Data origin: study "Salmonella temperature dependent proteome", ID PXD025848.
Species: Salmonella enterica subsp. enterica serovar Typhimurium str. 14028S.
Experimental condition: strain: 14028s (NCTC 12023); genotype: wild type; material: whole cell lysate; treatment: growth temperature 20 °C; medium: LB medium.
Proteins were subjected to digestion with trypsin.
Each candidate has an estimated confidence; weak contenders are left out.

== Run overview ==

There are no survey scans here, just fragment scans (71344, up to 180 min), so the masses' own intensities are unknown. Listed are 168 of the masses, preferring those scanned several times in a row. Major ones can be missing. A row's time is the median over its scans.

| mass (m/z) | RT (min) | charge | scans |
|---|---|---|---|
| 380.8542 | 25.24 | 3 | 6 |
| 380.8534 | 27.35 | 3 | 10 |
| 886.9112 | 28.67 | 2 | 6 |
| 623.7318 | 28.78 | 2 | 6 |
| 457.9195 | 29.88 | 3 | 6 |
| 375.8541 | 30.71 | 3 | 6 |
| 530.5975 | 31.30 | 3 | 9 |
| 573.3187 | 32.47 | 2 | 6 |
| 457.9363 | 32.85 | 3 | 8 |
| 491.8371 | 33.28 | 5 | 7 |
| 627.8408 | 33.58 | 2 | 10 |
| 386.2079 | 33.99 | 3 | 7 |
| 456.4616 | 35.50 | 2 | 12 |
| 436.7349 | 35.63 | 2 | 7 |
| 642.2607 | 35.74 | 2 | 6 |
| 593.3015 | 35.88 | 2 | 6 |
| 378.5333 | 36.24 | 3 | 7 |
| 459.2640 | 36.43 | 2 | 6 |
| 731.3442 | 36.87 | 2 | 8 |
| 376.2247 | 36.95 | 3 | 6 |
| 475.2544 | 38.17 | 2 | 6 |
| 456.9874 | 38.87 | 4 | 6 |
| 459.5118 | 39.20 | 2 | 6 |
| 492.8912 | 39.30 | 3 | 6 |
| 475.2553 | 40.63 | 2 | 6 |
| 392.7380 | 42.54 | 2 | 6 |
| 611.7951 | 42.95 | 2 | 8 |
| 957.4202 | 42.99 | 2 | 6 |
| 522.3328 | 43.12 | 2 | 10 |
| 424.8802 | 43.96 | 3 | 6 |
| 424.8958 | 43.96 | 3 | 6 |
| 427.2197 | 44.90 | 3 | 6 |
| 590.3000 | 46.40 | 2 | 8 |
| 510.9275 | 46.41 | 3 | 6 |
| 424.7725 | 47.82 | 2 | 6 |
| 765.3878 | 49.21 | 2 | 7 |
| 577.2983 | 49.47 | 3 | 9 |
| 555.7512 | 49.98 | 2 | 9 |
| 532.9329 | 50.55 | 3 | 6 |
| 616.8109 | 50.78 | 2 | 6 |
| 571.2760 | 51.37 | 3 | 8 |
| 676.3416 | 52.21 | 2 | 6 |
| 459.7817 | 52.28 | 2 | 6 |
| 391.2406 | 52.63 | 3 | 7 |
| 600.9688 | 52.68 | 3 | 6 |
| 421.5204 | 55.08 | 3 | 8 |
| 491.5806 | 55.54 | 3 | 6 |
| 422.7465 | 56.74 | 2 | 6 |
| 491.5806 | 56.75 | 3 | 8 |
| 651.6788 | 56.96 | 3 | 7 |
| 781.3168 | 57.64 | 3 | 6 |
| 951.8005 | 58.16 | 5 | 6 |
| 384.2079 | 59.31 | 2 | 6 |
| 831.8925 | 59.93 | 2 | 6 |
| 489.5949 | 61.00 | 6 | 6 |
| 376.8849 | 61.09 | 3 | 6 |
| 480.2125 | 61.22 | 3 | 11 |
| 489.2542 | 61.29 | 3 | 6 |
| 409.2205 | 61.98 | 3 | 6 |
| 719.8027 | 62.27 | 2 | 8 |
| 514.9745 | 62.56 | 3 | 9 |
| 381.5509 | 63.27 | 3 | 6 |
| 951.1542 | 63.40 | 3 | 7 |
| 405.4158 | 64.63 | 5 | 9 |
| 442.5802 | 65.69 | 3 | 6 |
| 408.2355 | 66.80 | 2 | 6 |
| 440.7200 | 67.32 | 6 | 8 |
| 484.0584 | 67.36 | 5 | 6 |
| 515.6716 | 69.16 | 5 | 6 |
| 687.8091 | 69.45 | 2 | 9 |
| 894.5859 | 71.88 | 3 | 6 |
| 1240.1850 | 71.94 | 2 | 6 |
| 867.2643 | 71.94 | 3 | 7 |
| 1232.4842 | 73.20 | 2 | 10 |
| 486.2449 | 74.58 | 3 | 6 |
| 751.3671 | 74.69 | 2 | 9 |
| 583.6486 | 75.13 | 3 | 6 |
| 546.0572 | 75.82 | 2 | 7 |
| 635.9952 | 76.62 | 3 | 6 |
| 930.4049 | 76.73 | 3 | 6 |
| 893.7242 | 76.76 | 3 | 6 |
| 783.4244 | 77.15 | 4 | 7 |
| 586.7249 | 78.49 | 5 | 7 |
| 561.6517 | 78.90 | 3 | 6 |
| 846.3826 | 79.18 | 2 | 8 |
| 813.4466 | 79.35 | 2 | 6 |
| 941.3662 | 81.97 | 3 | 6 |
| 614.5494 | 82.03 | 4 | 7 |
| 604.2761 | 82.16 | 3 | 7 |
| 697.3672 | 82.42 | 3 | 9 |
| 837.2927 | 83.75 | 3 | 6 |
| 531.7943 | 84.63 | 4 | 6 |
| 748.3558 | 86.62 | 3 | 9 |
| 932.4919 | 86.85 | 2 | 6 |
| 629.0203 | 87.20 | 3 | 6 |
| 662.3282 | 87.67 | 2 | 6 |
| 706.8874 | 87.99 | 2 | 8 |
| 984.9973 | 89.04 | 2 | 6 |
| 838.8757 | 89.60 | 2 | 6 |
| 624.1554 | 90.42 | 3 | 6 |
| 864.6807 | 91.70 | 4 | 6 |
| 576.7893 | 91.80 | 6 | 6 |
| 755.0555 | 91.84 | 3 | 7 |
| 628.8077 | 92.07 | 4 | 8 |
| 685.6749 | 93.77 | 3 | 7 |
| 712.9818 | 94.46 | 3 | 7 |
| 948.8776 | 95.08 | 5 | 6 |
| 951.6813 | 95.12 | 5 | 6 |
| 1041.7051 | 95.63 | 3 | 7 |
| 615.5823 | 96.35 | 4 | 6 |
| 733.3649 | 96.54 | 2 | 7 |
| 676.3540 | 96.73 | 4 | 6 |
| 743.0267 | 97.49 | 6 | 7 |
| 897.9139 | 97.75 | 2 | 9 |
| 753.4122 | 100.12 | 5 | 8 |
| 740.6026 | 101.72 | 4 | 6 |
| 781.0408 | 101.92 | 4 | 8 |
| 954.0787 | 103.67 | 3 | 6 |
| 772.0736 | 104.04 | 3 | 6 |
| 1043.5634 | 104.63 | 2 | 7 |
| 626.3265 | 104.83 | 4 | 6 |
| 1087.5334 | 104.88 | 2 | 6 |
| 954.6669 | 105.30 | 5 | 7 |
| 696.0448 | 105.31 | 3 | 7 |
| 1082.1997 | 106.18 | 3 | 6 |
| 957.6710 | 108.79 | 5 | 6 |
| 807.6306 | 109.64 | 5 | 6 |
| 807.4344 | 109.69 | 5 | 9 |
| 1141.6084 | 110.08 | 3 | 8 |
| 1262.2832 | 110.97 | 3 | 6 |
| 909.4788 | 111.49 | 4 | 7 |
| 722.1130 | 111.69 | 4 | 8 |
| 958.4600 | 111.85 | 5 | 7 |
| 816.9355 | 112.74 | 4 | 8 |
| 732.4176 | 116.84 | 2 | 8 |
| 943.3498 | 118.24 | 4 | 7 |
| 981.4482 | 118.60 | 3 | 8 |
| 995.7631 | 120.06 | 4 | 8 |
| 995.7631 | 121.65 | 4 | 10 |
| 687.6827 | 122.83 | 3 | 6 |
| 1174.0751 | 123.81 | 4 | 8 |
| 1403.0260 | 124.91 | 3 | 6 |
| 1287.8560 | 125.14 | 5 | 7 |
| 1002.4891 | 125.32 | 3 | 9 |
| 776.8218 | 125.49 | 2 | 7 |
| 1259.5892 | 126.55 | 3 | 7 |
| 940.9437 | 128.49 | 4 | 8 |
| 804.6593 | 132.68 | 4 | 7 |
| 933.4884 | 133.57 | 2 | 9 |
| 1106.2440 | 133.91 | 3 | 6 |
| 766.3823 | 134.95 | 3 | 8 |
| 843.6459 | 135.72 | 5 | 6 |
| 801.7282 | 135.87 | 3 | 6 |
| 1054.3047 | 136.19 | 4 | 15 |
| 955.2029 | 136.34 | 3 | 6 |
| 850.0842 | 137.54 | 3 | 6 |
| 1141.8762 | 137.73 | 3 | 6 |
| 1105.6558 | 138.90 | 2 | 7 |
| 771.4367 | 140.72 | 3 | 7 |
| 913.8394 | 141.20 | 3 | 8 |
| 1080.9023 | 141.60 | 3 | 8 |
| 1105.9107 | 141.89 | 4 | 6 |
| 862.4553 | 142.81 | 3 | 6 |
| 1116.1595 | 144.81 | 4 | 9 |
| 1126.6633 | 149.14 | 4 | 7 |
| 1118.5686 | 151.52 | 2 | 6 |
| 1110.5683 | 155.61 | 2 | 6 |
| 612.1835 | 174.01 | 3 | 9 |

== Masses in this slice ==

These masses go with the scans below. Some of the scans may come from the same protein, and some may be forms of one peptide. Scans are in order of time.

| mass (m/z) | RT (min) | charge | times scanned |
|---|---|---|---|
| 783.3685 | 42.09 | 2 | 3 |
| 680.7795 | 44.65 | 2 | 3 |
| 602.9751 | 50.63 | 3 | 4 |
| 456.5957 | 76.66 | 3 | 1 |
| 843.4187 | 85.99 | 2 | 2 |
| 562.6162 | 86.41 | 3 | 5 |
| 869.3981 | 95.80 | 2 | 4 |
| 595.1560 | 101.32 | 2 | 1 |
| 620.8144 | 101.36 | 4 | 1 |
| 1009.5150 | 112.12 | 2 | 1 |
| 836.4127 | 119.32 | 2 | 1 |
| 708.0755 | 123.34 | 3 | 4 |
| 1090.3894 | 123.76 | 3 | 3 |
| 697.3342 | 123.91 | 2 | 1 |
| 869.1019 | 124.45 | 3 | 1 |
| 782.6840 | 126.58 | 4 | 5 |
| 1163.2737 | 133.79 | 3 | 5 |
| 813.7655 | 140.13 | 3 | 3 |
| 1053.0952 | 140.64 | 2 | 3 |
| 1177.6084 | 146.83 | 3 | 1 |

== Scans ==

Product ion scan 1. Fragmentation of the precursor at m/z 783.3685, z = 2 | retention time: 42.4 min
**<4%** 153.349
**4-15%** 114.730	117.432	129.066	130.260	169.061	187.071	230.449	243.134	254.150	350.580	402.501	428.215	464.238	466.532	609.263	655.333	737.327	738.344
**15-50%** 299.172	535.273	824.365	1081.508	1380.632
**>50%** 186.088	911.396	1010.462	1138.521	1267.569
Best hit: GQIEGAVSSSDASTEK - 99%
From: Ribose-5-phosphate isomerase A (rpiA, P66692)
Matched peaks: int. GA = 129.066, b2-NH3 = 169.061, b2 = 186.088, int. EG = 187.071, int. IE = 243.134, b3 = 299.172, b4 = 428.215, y4 = 464.238, y5 = 535.273, b7 = 655.333, y7 = 737.327, y8 = 824.365, y9 = 911.396, y10 = 1010.462, y11 = 1081.508, y12 = 1138.521, y13 = 1267.569, y14 = 1380.632

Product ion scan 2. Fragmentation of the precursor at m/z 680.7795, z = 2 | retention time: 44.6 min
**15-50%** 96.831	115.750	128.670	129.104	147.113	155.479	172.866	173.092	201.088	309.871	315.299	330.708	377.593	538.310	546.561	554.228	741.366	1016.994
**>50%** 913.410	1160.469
Best hit: AESC(+57.02)GDC(+57.02)GTYLK - 90%
From: Protein FdhE (fdhE, Q8ZKT0)
Matched peaks: y1-H2O = 129.104, y1 = 147.113, a2 = 173.092, b2 = 201.088, y6 = 741.366, y8 = 913.410, y10 = 1160.469

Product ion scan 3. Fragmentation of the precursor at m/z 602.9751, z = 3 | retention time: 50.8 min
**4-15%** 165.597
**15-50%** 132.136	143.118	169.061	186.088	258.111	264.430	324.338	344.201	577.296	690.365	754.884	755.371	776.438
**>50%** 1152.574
Against scan 1, this peptide measures about 241.18 Da heavier. The peaks in common include that scan's b2. Moved by the same mass: scan 1's y5 to 776.438 (y7 here), y9 to 1152.574 (y11 here).
Best hit: GQIEGAVSSSDASTEKLK - 90%
From: Ribose-5-phosphate isomerase A (rpiA, P66692)
Matched peaks: b2-NH3 = 169.061, b2 = 186.088, int. EGA = 258.111, y6-H2O 2+ = 344.201, y14 2+ = 690.365, y15 2+ = 754.884, y7 = 776.438, y11 = 1152.574

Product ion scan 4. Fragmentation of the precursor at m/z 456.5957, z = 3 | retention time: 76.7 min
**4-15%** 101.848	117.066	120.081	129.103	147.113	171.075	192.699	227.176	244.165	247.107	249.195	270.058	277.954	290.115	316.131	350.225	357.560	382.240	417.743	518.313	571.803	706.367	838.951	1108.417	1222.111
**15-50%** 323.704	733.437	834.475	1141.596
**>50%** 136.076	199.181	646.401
Best hit: LIGSYTSPFVRK - 90%
From: Glutathione S-transferase (yibF, A0A0F6B8H8)
Matched peaks: immonium F = 120.081, y1-H2O = 129.103, immonium Y = 136.076, y1 = 147.113, a2 = 199.181, b2 = 227.176, y5 2+ = 323.704, y7 2+ = 417.743, y5 = 646.401, y6 = 733.437, y7 = 834.475, y10 = 1141.596

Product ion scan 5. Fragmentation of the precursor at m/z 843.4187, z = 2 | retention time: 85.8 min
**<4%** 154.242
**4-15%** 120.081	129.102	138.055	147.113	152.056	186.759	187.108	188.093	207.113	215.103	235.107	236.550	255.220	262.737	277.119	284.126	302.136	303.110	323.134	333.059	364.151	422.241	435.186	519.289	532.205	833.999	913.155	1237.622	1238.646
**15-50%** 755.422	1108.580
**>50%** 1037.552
Best hit: DVSFEAPNAPHVFQK - 99%
From: Protein-export protein SecB (secB, Q7CPH8)
Matched peaks: immonium F = 120.081, y1-H2O = 129.102, y1 = 147.113, a2 = 187.108, int. SF-CO = 207.113, b2 = 215.103, int. SF = 235.107, int. FE = 277.119, b3-H2O = 284.126, b3 = 302.136, int. SFE = 364.151, y3 = 422.241, int. SFEA = 435.186, y9 2+ = 519.289, y6 = 755.422, y9 = 1037.552, y10 = 1108.580, y11 = 1237.622

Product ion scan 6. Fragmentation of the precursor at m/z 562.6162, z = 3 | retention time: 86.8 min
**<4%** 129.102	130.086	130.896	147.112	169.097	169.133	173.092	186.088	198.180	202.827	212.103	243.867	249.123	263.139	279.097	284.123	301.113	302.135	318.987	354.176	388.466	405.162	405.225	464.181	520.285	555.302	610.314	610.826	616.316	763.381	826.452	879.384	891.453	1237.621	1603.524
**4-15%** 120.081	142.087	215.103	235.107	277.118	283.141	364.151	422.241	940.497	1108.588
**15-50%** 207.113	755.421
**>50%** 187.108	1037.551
The same neutral mass as scan 5, at another charge. Recurring here: that scan's b2, b3, y1, y3, y6, y9, y10 and y11.
Best hit: DVSFEAPNAPHVFQK - 99%
From: Protein-export protein SecB (secB, Q7CPH8)
Matched peaks: immonium F = 120.081, y1-H2O = 129.102, y1-NH3 = 130.086, y1 = 147.112, int. AP = 169.097, int. NA = 186.088, a2 = 187.108, int. SF-CO = 207.113, int. PN = 212.103, b2 = 215.103, int. SF = 235.107, int. FE-CO = 249.123, int. FE = 277.118, int. APN = 283.141, b3-H2O = 284.123, b3 = 302.135, int. APNA = 354.176, int. SFE = 364.151, y7-NH3 2+ = 405.225, y3 = 422.241, y11-H2O 2+ = 610.314, int. PNAPHV = 616.316, y6 = 755.421, y7 = 826.452, y8 = 940.497, y9 = 1037.551, y10 = 1108.588, y11 = 1237.621

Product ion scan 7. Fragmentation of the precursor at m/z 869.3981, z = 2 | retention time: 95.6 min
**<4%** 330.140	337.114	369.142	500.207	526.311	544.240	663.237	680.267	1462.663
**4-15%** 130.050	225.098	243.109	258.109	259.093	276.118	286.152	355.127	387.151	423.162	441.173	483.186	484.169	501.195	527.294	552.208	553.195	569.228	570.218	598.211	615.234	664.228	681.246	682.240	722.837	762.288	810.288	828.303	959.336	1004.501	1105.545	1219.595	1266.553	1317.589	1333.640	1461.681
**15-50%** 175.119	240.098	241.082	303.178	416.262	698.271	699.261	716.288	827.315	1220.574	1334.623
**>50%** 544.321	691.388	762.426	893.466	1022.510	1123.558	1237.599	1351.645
Best hit: (+42.01)-SEQNNTEMAFQIQR - 99%
From: Protein-export protein SecB (secB, Q7CPH8)
Matched peaks: b1 = 130.050, y1 = 175.119, int. EQ-H2O = 240.098, b2-H2O = 241.082, int. QN = 243.109, int. EQ = 258.109, b2 = 259.093, y2-NH3 = 286.152, y2 = 303.178, int. NNT = 330.140, b3-H2O = 369.142, b3 = 387.151, y3 = 416.262, b4-H2O = 483.186, b4-NH3 = 484.169, b4 = 501.195, y4-H2O = 526.311, y4-NH3 = 527.294, y4 = 544.321, b5-NH3 = 598.211, b5 = 615.234, y5 = 691.388, b6-H2O = 698.271, b6-NH3 = 699.261, b6 = 716.288, y6 = 762.426, b7-H2O = 827.315, b7-NH3 = 828.303, y7 = 893.466, b8-NH3 = 959.336, y8-H2O = 1004.501, y8 = 1022.510, y9-H2O = 1105.545, y9 = 1123.558, y10-H2O = 1219.595, y10-NH3 = 1220.574, y10 = 1237.599, y11-H2O = 1333.640, y11-NH3 = 1334.623, y11 = 1351.645, y12-H2O = 1461.681, y12-NH3 = 1462.663

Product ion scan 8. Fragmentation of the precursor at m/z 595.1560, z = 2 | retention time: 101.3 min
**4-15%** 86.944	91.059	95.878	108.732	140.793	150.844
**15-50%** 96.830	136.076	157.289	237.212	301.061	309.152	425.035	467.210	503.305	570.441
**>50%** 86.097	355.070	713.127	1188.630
Best hit: unknown

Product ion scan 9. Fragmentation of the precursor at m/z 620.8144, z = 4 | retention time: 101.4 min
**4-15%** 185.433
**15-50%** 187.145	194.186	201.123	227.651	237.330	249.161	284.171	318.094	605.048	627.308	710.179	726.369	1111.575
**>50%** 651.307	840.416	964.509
Best hit: ISDDLYVFKDATGTINVDIDHK via the M+1 peak - 90%
From: Protein YgiW (ygiW, A0A0F6B6V4)
Matched peaks: b2 = 201.123, y2 = 284.171, int. SDD = 318.094, y5 = 627.308, y6 = 726.369, y7 = 840.416, y10 = 1111.575

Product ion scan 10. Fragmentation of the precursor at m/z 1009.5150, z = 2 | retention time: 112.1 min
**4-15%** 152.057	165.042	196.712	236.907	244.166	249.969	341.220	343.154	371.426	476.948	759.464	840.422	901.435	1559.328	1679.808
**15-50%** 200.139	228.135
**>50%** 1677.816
Best hit: NIIPGFENC(+57.02)DVTILSTPK - 60%
From: (S)-ureidoglycine aminohydrolase (ylbA, A0A0F6AY11), if the peptide is right
Matched peaks: a2 = 200.139, b2 = 228.135, y2 = 244.166, b3 = 341.220, y7 = 759.464, y15 = 1677.816

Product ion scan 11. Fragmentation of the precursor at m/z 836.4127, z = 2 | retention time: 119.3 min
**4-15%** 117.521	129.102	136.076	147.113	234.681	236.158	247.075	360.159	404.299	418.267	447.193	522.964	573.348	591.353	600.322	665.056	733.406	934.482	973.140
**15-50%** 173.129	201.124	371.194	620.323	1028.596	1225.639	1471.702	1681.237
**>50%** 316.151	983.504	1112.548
Best hit: SLDMLESYLSDGTLK - 99%
From: Glutathione S-transferase (yibF, A0A0F6B8H8)
Matched peaks: y1-H2O = 129.102, immonium Y = 136.076, y1 = 147.113, a2 = 173.129, b2 = 201.124, int. DM = 247.075, b3 = 316.151, int. LDM = 360.159, y4 = 418.267, b4 = 447.193, y6 = 620.323, y7 = 733.406, y9 = 983.504, y10 = 1112.548, y11 = 1225.639, y13 = 1471.702

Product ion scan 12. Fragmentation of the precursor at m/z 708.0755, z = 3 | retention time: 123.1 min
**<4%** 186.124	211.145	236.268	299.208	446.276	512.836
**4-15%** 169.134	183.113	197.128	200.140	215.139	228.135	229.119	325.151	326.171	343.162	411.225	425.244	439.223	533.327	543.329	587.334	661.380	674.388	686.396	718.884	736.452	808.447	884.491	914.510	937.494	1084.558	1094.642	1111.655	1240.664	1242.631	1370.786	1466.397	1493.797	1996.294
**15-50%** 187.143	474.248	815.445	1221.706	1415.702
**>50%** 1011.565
Best hit: QVDILGKFPLPVEVIPMAR - 99%
From: Ribose-5-phosphate isomerase A (rpiA, P66692)
Matched peaks: int. PV-CO = 169.134, int. GK = 186.124, int. PV = 197.128, a2 = 200.140, int. PL = 211.145, b2 = 228.135, y4-NH3 2+ = 229.119, int. LGK = 299.208, b3-H2O = 325.151, int. PVE = 326.171, b3 = 343.162, b4-NH3 = 439.223, int. LGKF = 446.276, y4 = 474.248, y5 = 587.334, y6 = 686.396, y7 = 815.445, b8-NH3 = 884.491, y8 = 914.510, y9 = 1011.565, b10-NH3 = 1094.642, b10 = 1111.655, y11 = 1221.706

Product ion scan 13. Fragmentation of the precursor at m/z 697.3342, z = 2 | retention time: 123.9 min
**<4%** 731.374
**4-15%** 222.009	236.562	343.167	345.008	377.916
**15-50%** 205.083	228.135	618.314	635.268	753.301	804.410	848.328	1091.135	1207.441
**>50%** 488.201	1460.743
Best hit: SSINPFLFPGEGE - 85%
From: Protein FdhE (fdhE, Q8ZKT0)
Matched peaks: y2 = 205.083, y5 = 488.201, y6 = 635.268

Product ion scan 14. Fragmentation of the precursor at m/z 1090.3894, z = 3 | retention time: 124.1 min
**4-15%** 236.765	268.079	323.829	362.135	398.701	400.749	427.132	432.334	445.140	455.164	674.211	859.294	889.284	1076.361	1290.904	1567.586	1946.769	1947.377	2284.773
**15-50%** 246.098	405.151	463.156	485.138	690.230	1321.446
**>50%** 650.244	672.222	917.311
Best hit: unknown

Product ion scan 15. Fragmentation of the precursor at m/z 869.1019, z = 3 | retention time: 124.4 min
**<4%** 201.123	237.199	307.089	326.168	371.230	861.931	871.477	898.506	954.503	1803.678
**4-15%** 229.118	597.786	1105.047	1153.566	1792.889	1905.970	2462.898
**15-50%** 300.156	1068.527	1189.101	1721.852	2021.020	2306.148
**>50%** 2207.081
Best hit: VEAVADDLASLVLDARMEQEGFAR - 90%
From: Protein FdhE (fdhE, Q8ZKT0)
Matched peaks: a2 = 201.123, b2 = 229.118, b3 = 300.156, int. ASLV = 371.230, y10 2+ = 597.786, y19 2+ = 1068.527, y21 2+ = 1153.566, y22 2+ = 1189.101, y15 = 1721.852, y16 = 1792.889, y17 = 1905.970, y18 = 2021.020, y20 = 2207.081, y21 = 2306.148

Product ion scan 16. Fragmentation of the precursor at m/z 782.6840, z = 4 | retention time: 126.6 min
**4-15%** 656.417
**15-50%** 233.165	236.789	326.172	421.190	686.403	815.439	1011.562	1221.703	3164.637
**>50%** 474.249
Compared with scan 12, the neutral mass is about 1005.50 Da heavier. Recurring here: that scan's y4, y6, y7, y9 and y11.
Best hit: FIC(+57.02)IADASKQVDILGKFPLPVEVIPMAR - 60%
From: Ribose-5-phosphate isomerase A (rpiA, P66692), if the peptide is right
Matched peaks: a2 = 233.165, int. PVE = 326.172, b3 = 421.190, y4 = 474.249, y6 = 686.403, y7 = 815.439, y9 = 1011.562, y11 = 1221.703

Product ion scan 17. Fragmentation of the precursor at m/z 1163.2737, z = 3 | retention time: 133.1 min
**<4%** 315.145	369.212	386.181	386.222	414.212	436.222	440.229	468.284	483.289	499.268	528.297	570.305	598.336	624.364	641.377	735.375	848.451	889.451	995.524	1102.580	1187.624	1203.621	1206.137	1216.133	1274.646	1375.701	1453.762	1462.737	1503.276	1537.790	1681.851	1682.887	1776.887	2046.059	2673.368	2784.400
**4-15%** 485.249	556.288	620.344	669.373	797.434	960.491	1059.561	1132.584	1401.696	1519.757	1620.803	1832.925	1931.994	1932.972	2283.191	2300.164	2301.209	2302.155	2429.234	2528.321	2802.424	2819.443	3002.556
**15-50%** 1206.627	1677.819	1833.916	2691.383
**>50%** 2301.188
Best hit: AVGWAALQYVQPGTIVGVGTGSTAAHFIDALGTMK - 99%
From: Ribose-5-phosphate isomerase A (rpiA, P66692)
Matched peaks: int. GWA = 315.145, int. PGTI = 369.212, int. GWAA = 386.181, a4 = 386.222, b4 = 414.212, y4 = 436.222, int. PGTIV = 468.284, b5 = 485.249, b6 = 556.288, y6 = 620.344, a7 = 641.377, b7 = 669.373, y7 = 735.375, b8 = 797.434, y8 = 848.451, b9 = 960.491, y9 = 995.524, b10 = 1059.561, y23 2+ = 1102.580, y10 = 1132.584, b11 = 1187.624, y11 = 1203.621, y25-H2O 2+ = 1206.137, y25-NH3 2+ = 1206.627, y12 = 1274.646, y13 = 1375.701, y28-NH3 2+ = 1401.696, y14 = 1462.737, y15 = 1519.757, y31 2+ = 1537.790, y16 = 1620.803, y17 = 1677.819, y18 = 1776.887, y19 = 1833.916, y20 = 1932.972, y21 = 2046.059, y24-H2O = 2283.191, y24 = 2301.188, y25 = 2429.234, y26 = 2528.321, y27-H2O = 2673.368, y27 = 2691.383, y28-NH3 = 2802.424, y28 = 2819.443

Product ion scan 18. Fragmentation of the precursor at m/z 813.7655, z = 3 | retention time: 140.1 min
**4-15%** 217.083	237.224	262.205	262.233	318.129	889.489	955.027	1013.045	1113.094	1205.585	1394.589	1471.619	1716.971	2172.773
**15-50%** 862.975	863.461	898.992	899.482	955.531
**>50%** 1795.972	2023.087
Best hit: TDTVNLATIAIAC(+57.02)AVGYLNFRR - 90%
From: Glutathione S-transferase (yibF, A0A0F6B8H8)
Matched peaks: b2 = 217.083, b3 = 318.129, y15 2+ = 862.975, y16-H2O 2+ = 889.489, y17 2+ = 955.027, y17 2+ iso1 = 955.531, y16 = 1795.972, y18 = 2023.087

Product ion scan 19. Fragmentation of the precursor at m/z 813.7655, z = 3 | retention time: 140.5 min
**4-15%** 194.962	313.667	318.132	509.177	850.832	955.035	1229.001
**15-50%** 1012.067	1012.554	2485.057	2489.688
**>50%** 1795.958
The same precursor as scan 18 and at about the same time. Recurring here: that scan's b3, y16 and y17 2+.
Best hit: TDTVNLATIAIAC(+57.02)AVGYLNFRR - 60%
From: Glutathione S-transferase (yibF, A0A0F6B8H8), if the peptide is right
Matched peaks: b3 = 318.132, y17 2+ = 955.035, y18 2+ = 1012.067, y16 = 1795.958

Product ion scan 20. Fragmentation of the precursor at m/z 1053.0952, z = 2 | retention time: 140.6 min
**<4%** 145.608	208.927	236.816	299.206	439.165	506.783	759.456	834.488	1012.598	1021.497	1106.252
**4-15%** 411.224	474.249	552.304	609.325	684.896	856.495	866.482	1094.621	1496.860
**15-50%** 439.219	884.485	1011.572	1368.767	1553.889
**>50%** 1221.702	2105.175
Relative to scan 12, this peptide measures about 17.03 Da lighter. The peaks in common include that scan's y4, y9 and y11. Shifted by that mass: that scan's b10 to 1094.621.
Best hit: (-17.03)-QVDILGKFPLPVEVIPMAR - 90%
From: Ribose-5-phosphate isomerase A (rpiA, P66692)
Matched peaks: int. LGK = 299.206, a4 = 411.224, b4 = 439.219, y4 = 474.249, b5 = 552.304, b6 = 609.325, y12 2+ = 684.896, b16-NH3 2+ = 856.495, b8-H2O = 866.482, b8 = 884.485, y9 = 1011.572, b10 = 1094.621, y11 = 1221.702, y12 = 1368.767, y13 = 1496.860, y14 = 1553.889, precursor = 2105.175

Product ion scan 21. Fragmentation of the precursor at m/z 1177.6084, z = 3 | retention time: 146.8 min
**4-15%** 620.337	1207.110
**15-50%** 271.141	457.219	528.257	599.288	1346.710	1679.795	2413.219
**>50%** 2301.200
Best hit: (+43.01)-AVGWAALQYVQPGTIVGVGTGSTAAHFIDALGTMK - 40%
From: Ribose-5-phosphate isomerase A (rpiA, P66692), if the peptide is right
Matched peaks: b3 = 271.141, b4 = 457.219, b5 = 528.257, b6 = 599.288, y6 = 620.337, y24 = 2301.200

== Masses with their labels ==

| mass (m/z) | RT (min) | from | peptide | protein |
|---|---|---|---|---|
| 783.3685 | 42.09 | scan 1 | GQIEGAVSSSDASTEK | rpiA |
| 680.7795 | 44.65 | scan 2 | AESC(+57.02)GDC(+57.02)GTYLK | fdhE |
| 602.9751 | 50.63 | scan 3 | GQIEGAVSSSDASTEKLK | rpiA |
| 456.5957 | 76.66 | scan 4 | LIGSYTSPFVRK | yibF |
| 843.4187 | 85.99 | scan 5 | DVSFEAPNAPHVFQK | secB |
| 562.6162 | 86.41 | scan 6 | DVSFEAPNAPHVFQK | secB |
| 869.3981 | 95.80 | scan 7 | (+42.01)-SEQNNTEMAFQIQR | secB |
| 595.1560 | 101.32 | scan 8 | no label | - |
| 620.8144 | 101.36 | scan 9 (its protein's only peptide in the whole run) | ISDDLYVFKDATGTINVDIDHK via the M+1 peak | ygiW (rests on one peptide) |
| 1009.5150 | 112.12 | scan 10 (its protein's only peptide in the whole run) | NIIPGFENC(+57.02)DVTILSTPK (uncertain) | ylbA, if the peptide is right (rests on one peptide) |
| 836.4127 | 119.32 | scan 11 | SLDMLESYLSDGTLK | yibF |
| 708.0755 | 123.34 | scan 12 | QVDILGKFPLPVEVIPMAR | rpiA |
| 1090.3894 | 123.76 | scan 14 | no label | - |
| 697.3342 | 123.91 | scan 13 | SSINPFLFPGEGE | fdhE |
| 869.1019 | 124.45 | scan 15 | VEAVADDLASLVLDARMEQEGFAR | fdhE |
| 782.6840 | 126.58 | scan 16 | FIC(+57.02)IADASKQVDILGKFPLPVEVIPMAR (uncertain) | rpiA, if the peptide is right |
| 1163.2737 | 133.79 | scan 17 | AVGWAALQYVQPGTIVGVGTGSTAAHFIDALGTMK | rpiA |
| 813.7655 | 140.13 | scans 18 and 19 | TDTVNLATIAIAC(+57.02)AVGYLNFRR | yibF |
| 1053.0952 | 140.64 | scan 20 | (-17.03)-QVDILGKFPLPVEVIPMAR | rpiA |
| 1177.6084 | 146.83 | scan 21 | (+43.01)-AVGWAALQYVQPGTIVGVGTGSTAAHFIDALGTMK (only a guess) | rpiA, if the peptide is right |

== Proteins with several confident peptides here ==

- Scans 1, 3, 12, 17 and 20: 4 peptides of Ribose-5-phosphate isomerase A (rpiA, P66692). These scans cover residues 9-61 and 122-140 of its 219 residues. Scans 16 and 21 may belong here too.
- Scans 2, 13 and 15: 3 peptides of Protein FdhE (fdhE, Q8ZKT0). These scans cover residues 252-263 and 273-309 of its 309 residues.
- Scans 4, 11 and 18: 3 peptides of Glutathione S-transferase (yibF, A0A0F6B8H8). These scans cover residues 3-14 and 133-169 of its 202 residues. Scan 19 may belong here too.
- Scans 5, 6 and 7: 2 peptides of Protein-export protein SecB (secB, Q7CPH8). These scans cover residues 2-15 and 20-34 of its 155 residues.